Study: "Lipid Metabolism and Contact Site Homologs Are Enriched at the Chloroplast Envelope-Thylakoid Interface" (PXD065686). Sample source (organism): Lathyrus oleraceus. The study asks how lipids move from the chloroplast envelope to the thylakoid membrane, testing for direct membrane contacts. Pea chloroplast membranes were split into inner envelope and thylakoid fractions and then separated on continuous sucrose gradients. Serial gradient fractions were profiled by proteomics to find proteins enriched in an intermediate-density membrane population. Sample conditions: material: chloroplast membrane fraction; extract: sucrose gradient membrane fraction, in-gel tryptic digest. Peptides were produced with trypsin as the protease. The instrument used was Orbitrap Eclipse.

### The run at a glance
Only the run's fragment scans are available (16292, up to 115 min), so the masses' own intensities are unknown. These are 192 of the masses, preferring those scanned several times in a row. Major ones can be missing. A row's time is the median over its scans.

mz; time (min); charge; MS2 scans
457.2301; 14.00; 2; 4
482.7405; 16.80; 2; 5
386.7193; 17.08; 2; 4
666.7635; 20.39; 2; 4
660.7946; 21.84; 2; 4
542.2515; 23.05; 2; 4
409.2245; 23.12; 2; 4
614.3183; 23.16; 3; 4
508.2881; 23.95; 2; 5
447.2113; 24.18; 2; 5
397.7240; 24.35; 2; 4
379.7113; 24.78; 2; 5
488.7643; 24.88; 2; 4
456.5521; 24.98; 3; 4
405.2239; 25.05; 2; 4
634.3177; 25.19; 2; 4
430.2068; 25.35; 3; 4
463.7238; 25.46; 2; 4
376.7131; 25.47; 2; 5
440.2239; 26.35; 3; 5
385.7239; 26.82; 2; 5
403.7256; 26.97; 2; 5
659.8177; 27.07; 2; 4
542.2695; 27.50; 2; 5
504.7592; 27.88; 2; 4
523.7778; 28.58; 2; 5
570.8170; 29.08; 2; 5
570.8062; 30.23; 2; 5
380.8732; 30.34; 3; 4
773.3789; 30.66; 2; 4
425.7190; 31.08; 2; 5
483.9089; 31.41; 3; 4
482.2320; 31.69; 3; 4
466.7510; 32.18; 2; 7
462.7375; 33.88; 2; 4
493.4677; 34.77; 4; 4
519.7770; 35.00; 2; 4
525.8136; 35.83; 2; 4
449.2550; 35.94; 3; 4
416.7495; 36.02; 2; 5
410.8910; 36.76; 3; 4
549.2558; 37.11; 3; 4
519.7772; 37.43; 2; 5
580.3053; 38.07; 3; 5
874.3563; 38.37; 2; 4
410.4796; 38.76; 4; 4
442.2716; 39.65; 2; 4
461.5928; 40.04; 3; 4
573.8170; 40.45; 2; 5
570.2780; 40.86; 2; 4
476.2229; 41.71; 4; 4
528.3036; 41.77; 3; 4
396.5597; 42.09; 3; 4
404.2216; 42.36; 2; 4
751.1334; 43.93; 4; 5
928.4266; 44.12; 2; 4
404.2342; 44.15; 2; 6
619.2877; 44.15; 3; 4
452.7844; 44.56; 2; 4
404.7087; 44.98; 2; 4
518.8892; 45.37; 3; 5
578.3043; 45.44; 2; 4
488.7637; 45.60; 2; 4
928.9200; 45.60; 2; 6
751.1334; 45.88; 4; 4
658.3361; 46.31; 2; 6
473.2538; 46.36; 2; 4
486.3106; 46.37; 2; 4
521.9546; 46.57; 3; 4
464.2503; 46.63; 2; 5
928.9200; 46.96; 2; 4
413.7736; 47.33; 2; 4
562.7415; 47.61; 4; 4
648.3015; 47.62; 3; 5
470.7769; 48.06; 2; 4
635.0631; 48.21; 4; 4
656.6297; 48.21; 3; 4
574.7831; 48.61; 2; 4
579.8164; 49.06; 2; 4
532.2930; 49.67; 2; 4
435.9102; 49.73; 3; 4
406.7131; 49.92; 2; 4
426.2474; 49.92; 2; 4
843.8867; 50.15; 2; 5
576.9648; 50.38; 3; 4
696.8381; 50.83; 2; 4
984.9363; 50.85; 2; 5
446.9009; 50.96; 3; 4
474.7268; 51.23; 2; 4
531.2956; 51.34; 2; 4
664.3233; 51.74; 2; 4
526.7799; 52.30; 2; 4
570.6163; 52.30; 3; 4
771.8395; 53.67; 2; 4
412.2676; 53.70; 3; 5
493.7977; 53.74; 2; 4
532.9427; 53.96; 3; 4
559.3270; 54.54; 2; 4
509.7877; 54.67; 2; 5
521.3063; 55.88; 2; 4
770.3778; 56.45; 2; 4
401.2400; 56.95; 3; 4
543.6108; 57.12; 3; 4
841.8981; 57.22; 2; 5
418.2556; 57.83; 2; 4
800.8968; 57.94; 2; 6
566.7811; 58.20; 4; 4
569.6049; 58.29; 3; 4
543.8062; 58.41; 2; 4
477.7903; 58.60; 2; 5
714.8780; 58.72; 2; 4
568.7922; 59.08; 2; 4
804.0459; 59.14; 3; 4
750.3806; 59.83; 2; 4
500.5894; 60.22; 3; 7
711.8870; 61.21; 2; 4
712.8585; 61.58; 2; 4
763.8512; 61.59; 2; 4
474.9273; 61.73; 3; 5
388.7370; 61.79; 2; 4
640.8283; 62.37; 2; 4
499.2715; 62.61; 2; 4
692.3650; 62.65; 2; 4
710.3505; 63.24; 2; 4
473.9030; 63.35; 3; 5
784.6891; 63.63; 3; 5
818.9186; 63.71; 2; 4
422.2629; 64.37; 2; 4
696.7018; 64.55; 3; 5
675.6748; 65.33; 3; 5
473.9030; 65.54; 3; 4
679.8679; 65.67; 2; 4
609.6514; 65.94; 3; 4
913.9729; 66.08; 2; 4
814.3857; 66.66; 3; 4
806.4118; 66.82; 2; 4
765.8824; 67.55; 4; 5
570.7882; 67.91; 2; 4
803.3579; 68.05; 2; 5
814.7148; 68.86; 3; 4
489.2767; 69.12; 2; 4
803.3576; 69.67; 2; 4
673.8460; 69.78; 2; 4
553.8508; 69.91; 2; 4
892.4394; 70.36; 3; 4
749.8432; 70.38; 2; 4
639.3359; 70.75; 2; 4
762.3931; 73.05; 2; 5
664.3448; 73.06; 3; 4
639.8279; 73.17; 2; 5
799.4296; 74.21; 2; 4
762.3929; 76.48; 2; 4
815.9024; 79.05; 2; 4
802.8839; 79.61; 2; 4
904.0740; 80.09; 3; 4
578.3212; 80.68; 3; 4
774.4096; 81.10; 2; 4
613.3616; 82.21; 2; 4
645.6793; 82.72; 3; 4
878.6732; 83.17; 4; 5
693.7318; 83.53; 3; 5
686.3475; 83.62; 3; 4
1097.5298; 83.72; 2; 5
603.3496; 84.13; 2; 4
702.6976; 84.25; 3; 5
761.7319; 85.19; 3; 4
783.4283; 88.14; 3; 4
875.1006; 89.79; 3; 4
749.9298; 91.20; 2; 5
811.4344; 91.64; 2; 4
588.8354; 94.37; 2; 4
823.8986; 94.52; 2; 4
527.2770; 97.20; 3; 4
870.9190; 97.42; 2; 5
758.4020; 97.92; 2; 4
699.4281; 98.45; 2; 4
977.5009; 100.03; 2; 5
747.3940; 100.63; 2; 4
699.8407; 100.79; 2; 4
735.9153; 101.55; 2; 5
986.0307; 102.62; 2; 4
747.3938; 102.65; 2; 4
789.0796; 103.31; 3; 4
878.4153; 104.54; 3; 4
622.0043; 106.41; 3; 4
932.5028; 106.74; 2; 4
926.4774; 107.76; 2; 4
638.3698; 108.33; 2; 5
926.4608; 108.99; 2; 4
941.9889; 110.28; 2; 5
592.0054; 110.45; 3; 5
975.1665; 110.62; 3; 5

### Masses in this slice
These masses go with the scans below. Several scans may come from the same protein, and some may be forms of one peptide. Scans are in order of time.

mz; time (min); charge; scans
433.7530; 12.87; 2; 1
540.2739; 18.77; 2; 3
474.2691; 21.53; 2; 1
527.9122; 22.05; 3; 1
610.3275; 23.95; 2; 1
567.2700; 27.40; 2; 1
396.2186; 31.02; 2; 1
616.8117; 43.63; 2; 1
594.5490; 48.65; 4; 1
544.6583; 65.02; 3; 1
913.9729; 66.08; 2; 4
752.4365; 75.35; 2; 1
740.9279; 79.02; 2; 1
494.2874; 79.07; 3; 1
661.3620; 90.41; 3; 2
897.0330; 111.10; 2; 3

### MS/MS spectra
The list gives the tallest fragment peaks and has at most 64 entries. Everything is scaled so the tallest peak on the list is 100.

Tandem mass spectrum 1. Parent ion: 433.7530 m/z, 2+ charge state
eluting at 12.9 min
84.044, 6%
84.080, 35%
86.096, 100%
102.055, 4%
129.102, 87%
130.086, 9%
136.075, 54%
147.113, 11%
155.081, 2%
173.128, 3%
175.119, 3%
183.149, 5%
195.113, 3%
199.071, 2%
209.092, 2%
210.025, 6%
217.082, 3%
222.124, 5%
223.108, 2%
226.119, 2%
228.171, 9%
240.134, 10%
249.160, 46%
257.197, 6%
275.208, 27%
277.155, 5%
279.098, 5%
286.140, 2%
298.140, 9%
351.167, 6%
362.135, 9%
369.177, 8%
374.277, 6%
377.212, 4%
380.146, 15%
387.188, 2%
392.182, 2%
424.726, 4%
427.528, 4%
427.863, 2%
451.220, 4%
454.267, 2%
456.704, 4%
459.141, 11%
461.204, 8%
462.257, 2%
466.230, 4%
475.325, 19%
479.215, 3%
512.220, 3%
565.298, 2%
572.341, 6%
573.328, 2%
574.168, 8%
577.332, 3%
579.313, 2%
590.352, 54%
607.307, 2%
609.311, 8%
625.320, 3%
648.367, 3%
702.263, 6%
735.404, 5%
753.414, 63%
Fragment assignments: [(84.080, "immonium K-NH3"), (86.096, "immonium L/I"), (129.102, "y1-H2O"), (130.086, "y1-NH3"), (136.075, "immonium Y"), (147.113, "y1"), (199.071, "internal-DT-H2O"), (217.082, "internal-DT"), (228.171, "internal-VK"), (249.160, "a2"), (257.197, "y2-H2O"), (275.208, "y2"), (277.155, "b2"), (279.098, "internal-YD"), (362.135, "internal-YDT-H2O"), (374.277, "y3"), (377.212, "y6++"), (380.146, "internal-YDT"), (392.182, "b3"), (475.325, "y4"), (479.215, "internal-YDTV"), (572.341, "y5-H2O"), (573.328, "y5-NH3"), (590.352, "y5"), (735.404, "y6-H2O"), (753.414, "y6")]
Top candidate: IYDTVKK, probability 99%
Source protein: Uroporphyrinogen decarboxylase (KIW84_053866, A0A9D4WWA2)

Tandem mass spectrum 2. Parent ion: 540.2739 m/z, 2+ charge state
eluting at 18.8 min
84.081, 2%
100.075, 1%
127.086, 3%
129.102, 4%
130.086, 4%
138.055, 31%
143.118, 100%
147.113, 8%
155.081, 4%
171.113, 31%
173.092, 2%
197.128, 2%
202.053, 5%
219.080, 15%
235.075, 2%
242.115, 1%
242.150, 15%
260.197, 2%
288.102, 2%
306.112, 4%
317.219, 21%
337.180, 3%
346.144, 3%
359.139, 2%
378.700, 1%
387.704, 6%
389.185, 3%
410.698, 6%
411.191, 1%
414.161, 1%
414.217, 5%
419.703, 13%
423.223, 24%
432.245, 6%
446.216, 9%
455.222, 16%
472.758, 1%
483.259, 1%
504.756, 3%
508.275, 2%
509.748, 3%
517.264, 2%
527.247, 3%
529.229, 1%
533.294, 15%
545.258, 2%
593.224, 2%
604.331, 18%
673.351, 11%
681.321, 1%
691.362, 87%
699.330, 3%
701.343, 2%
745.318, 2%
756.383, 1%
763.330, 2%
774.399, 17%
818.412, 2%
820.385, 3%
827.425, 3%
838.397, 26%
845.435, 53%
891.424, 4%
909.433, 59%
Fragment assignments: [(84.081, "immonium K-NH3"), (129.102, "y1-H2O"), (130.086, "y1-NH3"), (143.118, "a2"), (147.113, "y1"), (155.081, "internal-AT-H2O"), (171.113, "b2"), (173.092, "internal-AT"), (219.080, "internal-AM[Oxidation]"), (235.075, "internal-M[Oxidation]S"), (242.150, "b3"), (260.197, "y2"), (288.102, "internal-AM[Oxidation]S-H2O"), (306.112, "internal-AM[Oxidation]S"), (317.219, "y3"), (337.180, "y7-H2O++"), (387.704, "y8-CH4SO++"), (389.185, "b4"), (410.698, "y8-H2O++"), (411.191, "y8-NH3++"), (419.703, "y8++"), (423.223, "y9-CH4SO++"), (432.245, "y4"), (446.216, "y9-H2O++"), (455.222, "y9++"), (472.758, "y10-CH4SO++"), (483.259, "b6-CH4SO"), (504.756, "y10++"), (508.275, "parent-CH4SO++"), (533.294, "y5"), (604.331, "y6"), (673.351, "y7-H2O"), (691.362, "y7"), (699.330, "b8-CH4SO"), (745.318, "b8-H2O"), (763.330, "b8"), (774.399, "y8-CH4SO"), (820.385, "y8-H2O"), (838.397, "y8"), (845.435, "y9-CH4SO"), (891.424, "y9-H2O"), (909.433, "y9")]
Top candidate: AVAM[Oxidation]SATDGLK, probability 99%
Source protein: ATP synthase subunit beta, chloroplastic (atpB, P05037)

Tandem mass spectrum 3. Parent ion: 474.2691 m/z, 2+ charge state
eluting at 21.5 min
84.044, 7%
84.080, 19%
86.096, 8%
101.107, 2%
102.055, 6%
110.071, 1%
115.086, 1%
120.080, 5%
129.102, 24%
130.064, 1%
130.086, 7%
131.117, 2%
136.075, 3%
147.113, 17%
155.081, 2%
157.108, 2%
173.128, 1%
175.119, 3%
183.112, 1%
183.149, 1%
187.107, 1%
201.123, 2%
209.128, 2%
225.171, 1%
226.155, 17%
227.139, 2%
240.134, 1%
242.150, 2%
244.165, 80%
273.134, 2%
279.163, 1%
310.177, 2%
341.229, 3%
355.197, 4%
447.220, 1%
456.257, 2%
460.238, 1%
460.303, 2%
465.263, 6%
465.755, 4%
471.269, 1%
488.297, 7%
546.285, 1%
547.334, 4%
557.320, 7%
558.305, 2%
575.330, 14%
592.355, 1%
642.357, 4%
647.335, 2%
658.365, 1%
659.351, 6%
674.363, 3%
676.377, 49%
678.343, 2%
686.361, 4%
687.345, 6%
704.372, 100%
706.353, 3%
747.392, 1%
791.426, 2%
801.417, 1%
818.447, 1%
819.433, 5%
Fragment assignments: [(84.044, "immonium E-H2O"), (84.080, "immonium K-NH3"), (86.096, "immonium L/I"), (101.107, "immonium K"), (102.055, "immonium E"), (120.080, "immonium F"), (129.102, "y1-H2O"), (130.086, "y1-NH3"), (147.113, "y1"), (226.155, "y2-H2O"), (227.139, "y2-NH3"), (244.165, "y2"), (279.163, "b5-H2O++"), (341.229, "b3"), (355.197, "y3-H2O"), (460.238, "y4"), (460.303, "a4"), (465.263, "parent-H2O++"), (465.755, "parent-NH3++"), (471.269, "b4-NH3"), (488.297, "b4"), (547.334, "a5"), (557.320, "b5-H2O"), (558.305, "b5-NH3"), (575.330, "b5"), (676.377, "a6"), (678.343, "y6"), (686.361, "b6-H2O"), (687.345, "b6-NH3"), (704.372, "b6"), (791.426, "y7"), (801.417, "b7")]
Top candidate: RLAFSEPK, probability 99%
Source protein: Uroporphyrinogen decarboxylase (KIW84_053866, A0A9D4WWA2)

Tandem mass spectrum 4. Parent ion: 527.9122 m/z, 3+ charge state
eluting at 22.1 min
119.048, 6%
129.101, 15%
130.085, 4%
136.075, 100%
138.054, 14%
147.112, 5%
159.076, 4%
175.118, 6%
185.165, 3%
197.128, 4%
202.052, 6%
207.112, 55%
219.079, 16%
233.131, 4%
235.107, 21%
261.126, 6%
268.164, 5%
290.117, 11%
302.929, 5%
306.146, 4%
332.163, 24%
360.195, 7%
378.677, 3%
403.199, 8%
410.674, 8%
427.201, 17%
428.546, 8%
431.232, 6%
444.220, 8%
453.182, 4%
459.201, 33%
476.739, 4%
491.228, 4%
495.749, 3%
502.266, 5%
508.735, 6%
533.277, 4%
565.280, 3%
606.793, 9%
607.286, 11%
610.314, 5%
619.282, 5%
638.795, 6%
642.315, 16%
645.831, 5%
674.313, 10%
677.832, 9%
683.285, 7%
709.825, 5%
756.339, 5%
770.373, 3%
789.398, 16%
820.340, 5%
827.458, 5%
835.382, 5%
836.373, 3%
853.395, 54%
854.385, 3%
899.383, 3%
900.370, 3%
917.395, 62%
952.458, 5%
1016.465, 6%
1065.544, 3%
Fragment assignments: [(129.101, "y1-H2O"), (130.085, "y1-NH3"), (136.075, "immonium Y"), (147.112, "y1"), (197.128, "internal-VP"), (207.112, "a2"), (219.079, "internal-AM[Oxidation]"), (235.107, "b2"), (261.126, "y2-NH3"), (290.117, "internal-AAM[Oxidation]"), (306.146, "b3"), (332.163, "internal-AM[Oxidation]L"), (360.195, "internal-M[Oxidation]LV"), (403.199, "internal-AAM[Oxidation]L"), (410.674, "y6++"), (431.232, "internal-AM[Oxidation]LV"), (453.182, "b4"), (459.201, "y7++"), (502.266, "b5-CH4SO"), (508.735, "y8++"), (565.280, "y9++"), (606.793, "y10-CH4SO++"), (638.795, "y10++"), (642.315, "y11-CH4SO++"), (674.313, "y11++"), (677.832, "y12-CH4SO++"), (683.285, "y5"), (709.825, "y12++"), (820.340, "y6"), (900.370, "y7-NH3"), (917.395, "y7"), (1016.465, "y8")]
Top candidate: YAAM[Oxidation]LVPHQM[Dioxidation]NMK, probability 65%; alternatively YAAM[Oxidation]LVPHQMNM[Dioxidation]K, probability 20%
Source protein: Protein CHLORORESPIRATORY REDUCTION 6 (KIW84_071343, A0A9D4ZVR4)

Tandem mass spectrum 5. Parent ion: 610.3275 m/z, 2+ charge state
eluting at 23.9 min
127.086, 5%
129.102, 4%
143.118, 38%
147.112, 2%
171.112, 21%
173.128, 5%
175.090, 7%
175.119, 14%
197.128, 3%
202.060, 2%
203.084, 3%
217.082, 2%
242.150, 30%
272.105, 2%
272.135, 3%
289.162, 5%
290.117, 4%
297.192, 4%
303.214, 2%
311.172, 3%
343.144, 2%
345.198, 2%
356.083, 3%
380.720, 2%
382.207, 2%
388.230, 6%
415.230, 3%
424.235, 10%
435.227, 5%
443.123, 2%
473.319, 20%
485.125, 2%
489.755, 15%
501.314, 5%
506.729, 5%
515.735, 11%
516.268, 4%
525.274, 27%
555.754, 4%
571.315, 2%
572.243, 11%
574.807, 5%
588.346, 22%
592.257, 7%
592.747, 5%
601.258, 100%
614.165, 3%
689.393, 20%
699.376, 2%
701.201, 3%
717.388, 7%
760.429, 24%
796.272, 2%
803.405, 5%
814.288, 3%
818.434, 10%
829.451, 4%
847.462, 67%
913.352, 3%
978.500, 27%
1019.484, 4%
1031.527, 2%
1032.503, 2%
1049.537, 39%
Against scan 2, this peptide measures about 140.11 Da heavier. Recurring here: that scan's b2 and b3. Moved by the same mass, divided by the ion's charge: scan 2's y8 to 978.500 (y9 here), y8++ to 489.755 (y9++ here), y9 to 1049.537 (y10 here), y9++ to 525.274 (y10++ here), y10++ to 574.807 (y11++ here).
Fragment assignments: [(143.118, "a2"), (171.112, "b2"), (175.090, "internal-AM-CO"), (175.119, "y1"), (203.084, "internal-AM"), (217.082, "internal-TD"), (242.150, "b3"), (272.105, "internal-AMS-H2O"), (290.117, "internal-AMS"), (303.214, "y2"), (345.198, "y6++"), (380.720, "y7++"), (415.230, "y8-H2O++"), (424.235, "y8++"), (473.319, "y4"), (489.755, "y9++"), (516.268, "y10-H2O++"), (525.274, "y10++"), (571.315, "y5-NH3"), (574.807, "y11++"), (588.346, "y5"), (689.393, "y6"), (760.429, "y7"), (829.451, "y8-H2O"), (847.462, "y8"), (978.500, "y9"), (1031.527, "y10-H2O"), (1049.537, "y10")]
Top candidate: AVAMSATDGLKR, probability 99%
Source protein: ATP synthase subunit beta, chloroplastic (atpB, P05037)

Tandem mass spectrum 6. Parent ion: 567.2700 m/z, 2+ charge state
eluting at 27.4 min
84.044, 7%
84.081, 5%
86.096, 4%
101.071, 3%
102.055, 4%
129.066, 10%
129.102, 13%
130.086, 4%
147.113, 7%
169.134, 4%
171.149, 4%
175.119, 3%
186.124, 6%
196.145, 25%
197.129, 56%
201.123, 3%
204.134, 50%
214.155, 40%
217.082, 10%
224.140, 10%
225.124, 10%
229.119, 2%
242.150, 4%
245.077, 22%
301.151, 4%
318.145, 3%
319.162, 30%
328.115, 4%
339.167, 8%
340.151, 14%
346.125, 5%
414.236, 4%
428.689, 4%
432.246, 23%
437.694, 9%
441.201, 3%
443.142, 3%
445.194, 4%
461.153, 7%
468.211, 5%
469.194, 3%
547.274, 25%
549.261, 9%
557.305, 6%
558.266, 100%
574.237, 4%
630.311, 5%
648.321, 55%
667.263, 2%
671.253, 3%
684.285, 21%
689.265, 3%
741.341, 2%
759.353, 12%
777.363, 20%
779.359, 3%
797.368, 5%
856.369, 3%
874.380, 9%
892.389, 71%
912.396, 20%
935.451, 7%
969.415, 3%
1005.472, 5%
Fragment assignments: [(84.044, "immonium E-H2O"), (84.081, "immonium K-NH3"), (86.096, "immonium L/I"), (101.071, "a1"), (102.055, "immonium E"), (129.102, "y1-H2O"), (130.086, "y1-NH3"), (147.113, "y1"), (186.124, "y2-H2O"), (201.123, "internal-ID-CO"), (204.134, "y2"), (214.155, "a2"), (217.082, "internal-TD"), (224.140, "b2-H2O"), (225.124, "b2-NH3"), (229.119, "internal-ID"), (242.150, "b2"), (245.077, "internal-DE"), (301.151, "y3-H2O"), (319.162, "y3"), (328.115, "internal-DET-H2O"), (339.167, "b3-H2O"), (340.151, "b3-NH3"), (346.125, "internal-DET"), (414.236, "y4-H2O"), (432.246, "y4"), (437.694, "y8-H2O++"), (445.194, "internal-TDLD"), (461.153, "internal-DETD"), (468.211, "b4-H2O"), (469.194, "b4-NH3"), (547.274, "y5"), (558.266, "parent-H2O++"), (630.311, "y6-H2O"), (648.321, "y6"), (684.285, "b6-H2O"), (759.353, "y7-H2O"), (777.363, "y7"), (797.368, "b7-H2O"), (874.380, "y8-H2O"), (892.389, "y8"), (912.396, "b8-H2O"), (969.415, "b9-H2O"), (1005.472, "y9")]
Top candidate: QIDETDLDGK, probability 99%
Source protein: superoxide dismutase (KIW84_061360, A0A9D5A6Q2)

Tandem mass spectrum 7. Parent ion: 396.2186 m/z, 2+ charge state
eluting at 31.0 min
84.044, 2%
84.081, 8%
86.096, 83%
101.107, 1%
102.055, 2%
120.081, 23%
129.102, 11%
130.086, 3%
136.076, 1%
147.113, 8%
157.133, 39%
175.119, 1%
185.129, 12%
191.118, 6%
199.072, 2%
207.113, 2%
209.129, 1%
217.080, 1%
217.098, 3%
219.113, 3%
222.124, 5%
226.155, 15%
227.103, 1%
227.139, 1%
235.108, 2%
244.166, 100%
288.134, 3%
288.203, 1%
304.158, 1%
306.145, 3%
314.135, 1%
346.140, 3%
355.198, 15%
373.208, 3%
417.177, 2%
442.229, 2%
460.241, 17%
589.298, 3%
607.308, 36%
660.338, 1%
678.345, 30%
Compared with scan 3, the neutral mass is about 156.10 Da lighter. Recurring here: scan 3's y1, y2, y4 and y6. Moved by the same mass: that scan's b3 to 185.129 (b2 here).
Fragment assignments: [(84.044, "immonium E-H2O"), (84.081, "immonium K-NH3"), (86.096, "immonium L/I"), (101.107, "immonium K"), (102.055, "immonium E"), (120.081, "immonium F"), (129.102, "y1-H2O"), (130.086, "y1-NH3"), (147.113, "y1"), (157.133, "a2"), (185.129, "b2"), (191.118, "internal-AF-CO"), (207.113, "internal-FS-CO"), (217.098, "internal-FS-H2O"), (219.113, "internal-AF"), (226.155, "y2-H2O"), (227.103, "internal-EP"), (227.139, "y2-NH3"), (235.108, "internal-FS"), (244.166, "y2"), (288.134, "internal-AFS-H2O"), (304.158, "y5++"), (306.145, "internal-AFS"), (314.135, "internal-SEP"), (355.198, "y3-H2O"), (373.208, "y3"), (442.229, "y4-H2O"), (460.241, "y4"), (589.298, "y5-H2O"), (607.308, "y5"), (660.338, "y6-H2O"), (678.345, "y6")]
Top candidate: LAFSEPK, probability 99%
Source protein: Uroporphyrinogen decarboxylase (KIW84_053866, A0A9D4WWA2)

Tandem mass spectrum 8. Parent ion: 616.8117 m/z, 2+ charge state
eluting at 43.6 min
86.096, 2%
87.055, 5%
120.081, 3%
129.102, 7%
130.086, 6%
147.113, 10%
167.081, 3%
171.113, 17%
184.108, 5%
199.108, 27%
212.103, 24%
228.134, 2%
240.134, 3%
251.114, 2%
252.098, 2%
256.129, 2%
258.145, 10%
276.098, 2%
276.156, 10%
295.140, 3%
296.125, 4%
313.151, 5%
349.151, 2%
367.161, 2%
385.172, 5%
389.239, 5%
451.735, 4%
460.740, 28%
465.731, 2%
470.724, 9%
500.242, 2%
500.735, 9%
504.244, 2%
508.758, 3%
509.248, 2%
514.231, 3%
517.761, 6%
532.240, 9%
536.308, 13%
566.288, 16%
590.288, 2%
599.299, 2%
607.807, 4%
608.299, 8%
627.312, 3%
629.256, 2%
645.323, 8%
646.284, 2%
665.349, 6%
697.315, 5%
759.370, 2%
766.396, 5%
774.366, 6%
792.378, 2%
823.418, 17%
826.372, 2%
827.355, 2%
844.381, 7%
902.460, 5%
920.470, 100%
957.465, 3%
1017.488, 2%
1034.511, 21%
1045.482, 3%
Fragment assignments: [(86.096, "immonium L/I"), (87.055, "immonium N"), (120.081, "immonium F"), (129.102, "y1-H2O"), (130.086, "y1-NH3"), (147.113, "y1"), (171.113, "a2"), (184.108, "internal-PN-CO"), (199.108, "b2"), (212.103, "internal-PN"), (256.129, "internal-PGT"), (258.145, "y2-H2O"), (276.156, "y2"), (295.140, "b3-H2O"), (296.125, "b3-NH3"), (313.151, "b3"), (385.172, "internal-PGTE"), (389.239, "y3"), (451.735, "y8-H2O++"), (460.740, "y8++"), (508.758, "y9-H2O++"), (509.248, "y9-NH3++"), (517.761, "y9++"), (532.240, "internal-PGTEF"), (536.308, "y4"), (566.288, "y10++"), (607.807, "parent-H2O++"), (608.299, "parent-NH3++"), (645.323, "internal-PGTEFI"), (665.349, "y5"), (697.315, "b7"), (766.396, "y6"), (823.418, "y7"), (826.372, "b8-H2O"), (827.355, "b8-NH3"), (844.381, "b8"), (902.460, "y8-H2O"), (920.470, "y8"), (957.465, "b9"), (1017.488, "y9-NH3"), (1034.511, "y9")]
Top candidate: TPNPGTEFIEK, probability 99%
Source protein: Lipocalin/cytosolic fatty-acid binding domain-containing protein (KIW84_020379, A0A9D4YAG4)

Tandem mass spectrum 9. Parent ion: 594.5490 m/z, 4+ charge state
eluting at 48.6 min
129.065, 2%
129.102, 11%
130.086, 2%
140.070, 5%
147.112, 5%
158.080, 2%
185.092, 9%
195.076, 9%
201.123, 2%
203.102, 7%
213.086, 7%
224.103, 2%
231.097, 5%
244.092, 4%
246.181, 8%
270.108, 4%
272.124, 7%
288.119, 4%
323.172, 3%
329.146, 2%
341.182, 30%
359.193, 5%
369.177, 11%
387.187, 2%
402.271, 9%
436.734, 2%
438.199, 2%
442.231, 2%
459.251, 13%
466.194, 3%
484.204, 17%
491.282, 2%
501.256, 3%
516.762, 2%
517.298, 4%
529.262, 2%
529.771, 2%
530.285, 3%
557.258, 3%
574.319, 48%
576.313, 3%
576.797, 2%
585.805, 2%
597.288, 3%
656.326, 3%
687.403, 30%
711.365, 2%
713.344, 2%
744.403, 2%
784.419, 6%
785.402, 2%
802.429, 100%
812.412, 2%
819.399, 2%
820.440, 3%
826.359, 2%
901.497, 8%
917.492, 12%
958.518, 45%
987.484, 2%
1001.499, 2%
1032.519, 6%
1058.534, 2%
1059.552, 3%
Fragment assignments: [(129.065, "b2"), (129.102, "y1-H2O"), (130.086, "y1-NH3"), (147.112, "y1"), (244.092, "b3"), (270.108, "internal-GDP"), (329.146, "internal-AQE"), (369.177, "internal-GDPV"), (459.251, "y8++"), (491.282, "y4"), (516.762, "y9++"), (576.313, "internal-PVLHE"), (711.365, "y19+++"), (802.429, "y7-H2O"), (819.399, "b8"), (820.440, "y7"), (917.492, "y8"), (987.484, "b10"), (1032.519, "y9")]
Top candidate: AGDPVLHEPAQEVDPSEIKSEK, probability 90%
Source protein: Peptide deformylase (KIW84_077053, A0A9D4VZQ5)
Looks chimeric with: ETGVDLGDGVVK (2+, m/z 594.81): b2 231.097, y2 246.181, b3 288.119, b4 387.187, y4 402.271, y5 517.298, y6 574.319, y7 687.403, y9 901.497, y10 958.518

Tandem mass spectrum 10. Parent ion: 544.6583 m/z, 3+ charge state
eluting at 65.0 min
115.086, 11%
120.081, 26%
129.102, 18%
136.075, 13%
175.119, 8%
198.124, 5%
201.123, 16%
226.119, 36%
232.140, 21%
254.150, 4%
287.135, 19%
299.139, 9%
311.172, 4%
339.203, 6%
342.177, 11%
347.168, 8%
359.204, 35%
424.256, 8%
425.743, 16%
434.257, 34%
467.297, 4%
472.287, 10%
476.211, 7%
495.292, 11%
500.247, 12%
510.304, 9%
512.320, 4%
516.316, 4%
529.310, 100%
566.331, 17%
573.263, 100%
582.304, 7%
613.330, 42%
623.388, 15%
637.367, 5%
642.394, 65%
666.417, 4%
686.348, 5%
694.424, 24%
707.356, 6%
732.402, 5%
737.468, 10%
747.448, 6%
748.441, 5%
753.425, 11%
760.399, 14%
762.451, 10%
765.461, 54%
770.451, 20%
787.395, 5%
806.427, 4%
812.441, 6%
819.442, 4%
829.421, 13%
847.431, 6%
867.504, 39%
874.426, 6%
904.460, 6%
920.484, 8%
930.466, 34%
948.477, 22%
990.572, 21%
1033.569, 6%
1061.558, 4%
Fragment assignments: [(175.119, "y1"), (198.124, "internal-PQ-CO"), (226.119, "internal-PQ"), (254.150, "internal-PGV"), (311.172, "internal-PGVG"), (339.203, "b8-NH3++"), (342.177, "y3-NH3"), (359.204, "y3"), (424.256, "internal-PGVGL"), (425.743, "y8-NH3++"), (434.257, "y8++"), (472.287, "y4"), (495.292, "internal-PGVGLA"), (510.304, "b6"), (529.310, "y5"), (623.388, "b7"), (642.394, "y6"), (694.424, "b8"), (737.468, "a9"), (747.448, "b9-H2O"), (748.441, "b9-NH3"), (753.425, "y7-NH3"), (765.461, "b9"), (770.451, "y7"), (867.504, "y8"), (990.572, "b11")]
Top candidate: KAPGVGLAAPQIGIPSR, probability 99%
Source protein: Peptide deformylase (KIW84_077053, A0A9D4VZQ5)
Looks chimeric with: RVDELFSTIPEDGR (3+, m/z 545.28): y2 232.140, y3 347.168, y4 476.211, b4 500.247, y5 573.263, b5 613.330, y6 686.348, b6 760.399, y7 787.395, b7 847.431, y8 874.426, b8 948.477, b9 1061.558

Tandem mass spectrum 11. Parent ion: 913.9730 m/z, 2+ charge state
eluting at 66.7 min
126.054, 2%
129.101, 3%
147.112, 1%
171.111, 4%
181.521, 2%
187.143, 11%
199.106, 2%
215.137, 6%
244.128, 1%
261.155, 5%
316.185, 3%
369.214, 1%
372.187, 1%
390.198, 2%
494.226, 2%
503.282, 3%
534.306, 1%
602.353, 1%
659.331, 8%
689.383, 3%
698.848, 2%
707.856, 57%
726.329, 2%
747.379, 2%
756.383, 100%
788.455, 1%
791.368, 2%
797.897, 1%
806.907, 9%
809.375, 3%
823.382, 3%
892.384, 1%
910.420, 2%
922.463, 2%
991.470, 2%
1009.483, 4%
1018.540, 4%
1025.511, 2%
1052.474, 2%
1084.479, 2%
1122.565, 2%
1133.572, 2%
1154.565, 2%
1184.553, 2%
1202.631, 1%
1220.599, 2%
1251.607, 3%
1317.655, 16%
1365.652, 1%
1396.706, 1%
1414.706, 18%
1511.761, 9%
Fragment assignments: [(129.101, "y1-H2O"), (147.112, "y1"), (171.111, "internal-TP-CO"), (187.143, "a2"), (199.106, "internal-TP"), (215.137, "b2"), (244.128, "y2-NH3"), (261.155, "y2"), (316.185, "b3"), (372.187, "y3-H2O"), (390.198, "y3"), (494.226, "internal-PPPSD"), (503.282, "y4"), (602.353, "y5"), (659.331, "y12++"), (689.383, "y6"), (698.848, "y13-H2O++"), (707.856, "y13++"), (747.379, "y14-H2O++"), (756.383, "y14++"), (788.455, "y7"), (797.897, "y15-H2O++"), (806.907, "y15++"), (1018.540, "y9"), (1133.572, "y10"), (1220.599, "y11"), (1317.655, "y12"), (1396.706, "y13-H2O"), (1414.706, "y13"), (1511.761, "y14")]
Top candidate: TITPPPSDTEVSVLENK, probability 99%
Source protein: ATP synthase subunit beta, chloroplastic (atpB, P05037)

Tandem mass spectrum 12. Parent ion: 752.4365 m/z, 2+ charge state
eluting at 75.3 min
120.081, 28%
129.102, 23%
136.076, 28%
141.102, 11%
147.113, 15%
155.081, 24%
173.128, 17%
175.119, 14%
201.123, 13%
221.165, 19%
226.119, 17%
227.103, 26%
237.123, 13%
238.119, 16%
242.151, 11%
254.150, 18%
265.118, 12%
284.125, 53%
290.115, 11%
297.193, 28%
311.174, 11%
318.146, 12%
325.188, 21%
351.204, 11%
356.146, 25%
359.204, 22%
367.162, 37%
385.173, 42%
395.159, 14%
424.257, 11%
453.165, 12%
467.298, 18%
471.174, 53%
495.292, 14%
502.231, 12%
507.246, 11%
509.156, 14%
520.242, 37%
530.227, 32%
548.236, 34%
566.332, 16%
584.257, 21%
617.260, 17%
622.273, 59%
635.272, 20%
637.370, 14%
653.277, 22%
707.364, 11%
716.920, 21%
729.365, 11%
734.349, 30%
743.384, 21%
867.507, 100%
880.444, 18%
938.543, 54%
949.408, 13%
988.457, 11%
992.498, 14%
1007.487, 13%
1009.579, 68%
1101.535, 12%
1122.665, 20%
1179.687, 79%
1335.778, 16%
Relative to scan 10, this peptide measures about 128.09 Da lighter. Recurring here: scan 10's y1, y3 and y8. Moved by the same mass: that scan's b7 to 495.292 (b6 here), b8 to 566.332 (b7 here), b9 to 637.370 (b8 here).
Fragment assignments: [(141.102, "a2"), (175.119, "y1"), (226.119, "b3"), (242.151, "internal-GLA"), (254.150, "internal-PGV"), (297.193, "a4"), (311.174, "internal-PGVG"), (325.188, "b4"), (359.204, "y3"), (424.257, "internal-PGVGL"), (467.298, "a6"), (495.292, "b6"), (566.332, "b7"), (637.370, "b8"), (716.920, "y15++"), (867.507, "y8"), (938.543, "y9"), (1009.579, "y10"), (1122.665, "y11"), (1179.687, "y12"), (1335.778, "y14")]
Top candidate: APGVGLAAPQIGIPSR, probability 99%
Source protein: Peptide deformylase (KIW84_077053, A0A9D4VZQ5)

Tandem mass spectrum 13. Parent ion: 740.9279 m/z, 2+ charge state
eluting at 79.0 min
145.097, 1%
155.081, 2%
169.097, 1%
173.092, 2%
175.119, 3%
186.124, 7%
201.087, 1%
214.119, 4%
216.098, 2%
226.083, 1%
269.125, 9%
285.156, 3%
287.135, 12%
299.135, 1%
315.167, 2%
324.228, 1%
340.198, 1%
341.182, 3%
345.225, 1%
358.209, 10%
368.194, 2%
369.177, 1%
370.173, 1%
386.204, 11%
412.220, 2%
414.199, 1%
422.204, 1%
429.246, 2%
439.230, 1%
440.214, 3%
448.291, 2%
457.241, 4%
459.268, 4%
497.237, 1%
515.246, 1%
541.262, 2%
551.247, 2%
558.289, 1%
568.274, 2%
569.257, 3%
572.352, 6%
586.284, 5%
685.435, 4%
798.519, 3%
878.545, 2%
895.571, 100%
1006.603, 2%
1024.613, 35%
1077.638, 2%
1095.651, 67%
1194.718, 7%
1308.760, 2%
Fragment assignments: [(145.097, "a2"), (155.081, "b2-H2O"), (173.092, "b2"), (175.119, "y1"), (186.124, "internal-NV-CO"), (201.087, "internal-AE"), (214.119, "internal-NV"), (216.098, "internal-TN"), (269.125, "b3-H2O"), (285.156, "internal-NVA"), (287.135, "b3"), (315.167, "internal-TNV"), (324.228, "internal-PLL"), (345.225, "y3"), (358.209, "a4"), (368.194, "b4-H2O"), (369.177, "b4-NH3"), (386.204, "b4"), (414.199, "internal-NVAE"), (429.246, "a5"), (439.230, "b5-H2O"), (440.214, "b5-NH3"), (448.291, "y8++"), (457.241, "b5"), (459.268, "y4"), (558.289, "a6"), (568.274, "b6-H2O"), (569.257, "b6-NH3"), (572.352, "y5"), (586.284, "b6"), (685.435, "y6"), (798.519, "y7"), (878.545, "y8-NH3"), (895.571, "y8"), (1006.603, "y9-H2O"), (1024.613, "y9"), (1077.638, "y10-H2O"), (1095.651, "y10"), (1194.718, "y11"), (1308.760, "y12")]
Top candidate: ATNVAEPLLLNAVR, probability 99%
Source protein: Uroporphyrinogen decarboxylase (KIW84_053866, A0A9D4WWA2)

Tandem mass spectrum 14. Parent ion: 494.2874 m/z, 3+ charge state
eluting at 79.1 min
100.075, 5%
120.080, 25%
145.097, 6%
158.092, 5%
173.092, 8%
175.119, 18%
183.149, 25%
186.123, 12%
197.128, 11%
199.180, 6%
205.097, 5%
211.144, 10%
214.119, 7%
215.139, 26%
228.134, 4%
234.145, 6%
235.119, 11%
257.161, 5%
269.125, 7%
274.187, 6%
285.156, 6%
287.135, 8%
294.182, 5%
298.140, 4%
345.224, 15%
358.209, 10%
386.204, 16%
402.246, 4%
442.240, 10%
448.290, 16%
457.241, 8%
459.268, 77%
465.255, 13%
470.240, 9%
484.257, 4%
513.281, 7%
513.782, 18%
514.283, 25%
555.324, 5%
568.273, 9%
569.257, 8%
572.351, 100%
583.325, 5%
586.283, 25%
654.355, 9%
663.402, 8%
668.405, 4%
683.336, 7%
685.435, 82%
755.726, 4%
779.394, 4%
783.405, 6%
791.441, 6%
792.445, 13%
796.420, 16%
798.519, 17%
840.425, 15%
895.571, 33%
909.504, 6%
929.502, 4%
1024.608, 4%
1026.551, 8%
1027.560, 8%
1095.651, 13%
Same neutral mass as scan 13, at another charge and at about the same time. Shared peaks include that scan's y4, y5, y6, y7, y8, y8++, y9 and y10.
Fragment assignments: [(145.097, "a2"), (158.092, "y1-NH3"), (173.092, "b2"), (175.119, "y1"), (183.149, "internal-PL-CO"), (186.123, "internal-NV-CO"), (211.144, "internal-PL"), (214.119, "internal-NV"), (228.134, "internal-LN"), (257.161, "y2-NH3"), (269.125, "b3-H2O"), (274.187, "y2"), (285.156, "internal-NVA"), (287.135, "b3"), (298.140, "internal-AEP"), (345.224, "y3"), (358.209, "a4"), (386.204, "b4"), (442.240, "y4-NH3"), (448.290, "y8++"), (457.241, "b5"), (459.268, "y4"), (555.324, "y5-NH3"), (568.273, "b6-H2O"), (569.257, "b6-NH3"), (572.351, "y5"), (586.283, "b6"), (668.405, "y6-NH3"), (683.336, "b7"), (685.435, "y6"), (779.394, "b8-NH3"), (796.420, "b8"), (798.519, "y7"), (895.571, "y8"), (909.504, "b9"), (1024.608, "y9"), (1095.651, "y10")]
Top candidate: ATNVAEPLLLNAVR, probability 99%
Source protein: Uroporphyrinogen decarboxylase (KIW84_053866, A0A9D4WWA2)

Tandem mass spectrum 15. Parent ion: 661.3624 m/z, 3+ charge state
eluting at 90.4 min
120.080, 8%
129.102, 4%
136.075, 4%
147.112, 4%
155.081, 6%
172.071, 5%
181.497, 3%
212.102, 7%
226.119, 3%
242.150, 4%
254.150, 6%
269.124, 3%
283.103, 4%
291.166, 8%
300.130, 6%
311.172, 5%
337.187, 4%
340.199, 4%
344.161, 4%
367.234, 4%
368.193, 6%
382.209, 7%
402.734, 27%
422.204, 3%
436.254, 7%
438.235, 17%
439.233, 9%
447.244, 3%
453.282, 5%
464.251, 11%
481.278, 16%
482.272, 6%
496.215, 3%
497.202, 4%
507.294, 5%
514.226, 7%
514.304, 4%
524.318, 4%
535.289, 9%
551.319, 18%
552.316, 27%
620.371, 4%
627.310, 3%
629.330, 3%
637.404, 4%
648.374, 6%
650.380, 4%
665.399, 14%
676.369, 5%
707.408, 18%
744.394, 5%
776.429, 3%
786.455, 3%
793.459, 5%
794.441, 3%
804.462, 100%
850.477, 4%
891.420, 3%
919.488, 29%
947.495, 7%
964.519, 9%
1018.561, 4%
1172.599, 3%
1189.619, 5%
Fragment assignments: [(120.080, "immonium F"), (129.102, "y1-H2O"), (147.112, "y1"), (155.081, "internal-GP"), (172.071, "internal-GN"), (212.102, "internal-PN"), (242.150, "internal-IQ"), (254.150, "internal-PGV"), (269.124, "internal-GPN"), (291.166, "y3"), (300.130, "internal-QGN"), (311.172, "internal-PNV"), (367.234, "internal-PGVL"), (368.193, "internal-GPNV"), (382.209, "b4"), (402.734, "y8++"), (438.235, "y4"), (453.282, "a5"), (464.251, "b5-NH3"), (481.278, "b5"), (514.304, "internal-PGVLF"), (524.318, "a6"), (535.289, "b6-NH3"), (551.319, "y5"), (552.316, "b6"), (637.404, "a7"), (648.374, "b7-NH3"), (665.399, "b7"), (707.408, "y7"), (776.429, "b8-NH3"), (786.455, "y8-H2O"), (793.459, "b8"), (804.462, "y8"), (850.477, "b9"), (919.488, "y9"), (947.495, "b10-NH3"), (964.519, "b10"), (1018.561, "y10"), (1172.599, "y12-NH3"), (1189.619, "y12")]
Top candidate: LGPNVAIQGNVDPGVLFGSK, probability 99%
Source protein: Uroporphyrinogen decarboxylase (KIW84_053866, A0A9D4WWA2)

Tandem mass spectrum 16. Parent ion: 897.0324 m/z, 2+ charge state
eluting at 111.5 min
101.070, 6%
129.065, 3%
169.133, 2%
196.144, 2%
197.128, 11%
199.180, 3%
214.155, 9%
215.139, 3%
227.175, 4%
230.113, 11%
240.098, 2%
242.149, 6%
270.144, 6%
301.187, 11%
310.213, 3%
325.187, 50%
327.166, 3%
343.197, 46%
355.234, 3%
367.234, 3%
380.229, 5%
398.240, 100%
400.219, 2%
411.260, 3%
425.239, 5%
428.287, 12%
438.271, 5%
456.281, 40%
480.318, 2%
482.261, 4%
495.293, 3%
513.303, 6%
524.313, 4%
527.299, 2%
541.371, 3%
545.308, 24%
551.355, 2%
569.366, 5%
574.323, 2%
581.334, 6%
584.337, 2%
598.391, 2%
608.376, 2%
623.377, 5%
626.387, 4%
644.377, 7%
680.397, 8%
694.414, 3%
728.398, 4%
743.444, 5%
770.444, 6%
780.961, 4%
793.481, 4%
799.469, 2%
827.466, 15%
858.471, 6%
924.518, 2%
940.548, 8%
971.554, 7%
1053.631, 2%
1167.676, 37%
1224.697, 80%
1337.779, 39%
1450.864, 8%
Fragment assignments: [(101.070, "immonium Q"), (197.128, "b2-H2O"), (199.180, "internal-II-CO"), (214.155, "internal-QI-CO"), (215.139, "b2"), (227.175, "internal-II"), (230.113, "internal-TQ"), (242.149, "internal-QI"), (301.187, "y3"), (310.213, "internal-PVL"), (325.187, "b3-H2O"), (343.197, "b3"), (355.234, "internal-QII"), (367.234, "internal-IGPV"), (380.229, "y4-H2O"), (398.240, "y4"), (425.239, "internal-PVLD"), (428.287, "a4"), (438.271, "b4-H2O"), (456.281, "b4"), (527.299, "y10-NH3++"), (541.371, "a5"), (545.308, "y5"), (551.355, "b5-H2O"), (569.366, "b5"), (584.337, "y11++"), (598.391, "a6"), (608.376, "b6-H2O"), (623.377, "internal-PVLDVV"), (626.387, "b6"), (644.377, "y6"), (743.444, "y7"), (780.961, "y15-H2O++"), (858.471, "y8"), (971.554, "y9"), (1167.676, "y11"), (1224.697, "y12"), (1337.779, "y13"), (1450.864, "y14")]
Top candidate: ITQIIGPVLDVVFPPGK, probability 99%
Source protein: ATP synthase subunit beta, chloroplastic (atpB, P05037)

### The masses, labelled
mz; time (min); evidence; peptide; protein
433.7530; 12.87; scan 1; IYDTVKK; Uroporphyrinogen decarboxylase (A0A9D4WWA2)
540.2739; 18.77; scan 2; AVAM[Oxidation]SATDGLK; atpB
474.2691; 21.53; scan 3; RLAFSEPK; Uroporphyrinogen decarboxylase (A0A9D4WWA2)
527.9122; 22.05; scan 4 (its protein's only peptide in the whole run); YAAM[Oxidation]LVPHQM[Dioxidation]NMK (site uncertain); Protein CHLORORESPIRATORY REDUCTION 6 (A0A9D4ZVR4) (rests on one peptide)
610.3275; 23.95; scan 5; AVAMSATDGLKR; atpB
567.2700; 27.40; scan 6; QIDETDLDGK; superoxide dismutase (A0A9D5A6Q2)
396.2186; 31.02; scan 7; LAFSEPK; Uroporphyrinogen decarboxylase (A0A9D4WWA2)
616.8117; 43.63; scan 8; TPNPGTEFIEK; Lipocalin/cytosolic fatty-acid binding domain-containing protein (A0A9D4YAG4)
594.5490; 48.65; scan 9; AGDPVLHEPAQEVDPSEIKSEK; Peptide deformylase (A0A9D4VZQ5)
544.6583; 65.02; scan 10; KAPGVGLAAPQIGIPSR; Peptide deformylase (A0A9D4VZQ5)
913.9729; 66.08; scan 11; TITPPPSDTEVSVLENK; atpB
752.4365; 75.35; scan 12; APGVGLAAPQIGIPSR; Peptide deformylase (A0A9D4VZQ5)
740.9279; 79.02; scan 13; ATNVAEPLLLNAVR; Uroporphyrinogen decarboxylase (A0A9D4WWA2)
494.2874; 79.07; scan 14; ATNVAEPLLLNAVR; Uroporphyrinogen decarboxylase (A0A9D4WWA2)
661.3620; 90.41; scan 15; LGPNVAIQGNVDPGVLFGSK; Uroporphyrinogen decarboxylase (A0A9D4WWA2)
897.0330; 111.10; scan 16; ITQIIGPVLDVVFPPGK; atpB

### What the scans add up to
- Scans 1, 3, 7, 13, 14 and 15: 5 peptides of Uroporphyrinogen decarboxylase (KIW84_053866, A0A9D4WWA2). These scans cover residues 39-52, 207-214, 318-337 and 344-350 of its 385 residues.
- Scans 2, 5, 11 and 16: 4 peptides of ATP synthase subunit beta, chloroplastic (atpB, P05037). These scans cover residues 2-18, 23-39 and 76-87 of its 491 residues.
- Scans 9, 10 and 12: 3 peptides of Peptide deformylase (KIW84_077053, A0A9D4VZQ5). These scans cover residues 78-99 and 113-129 of its 261 residues.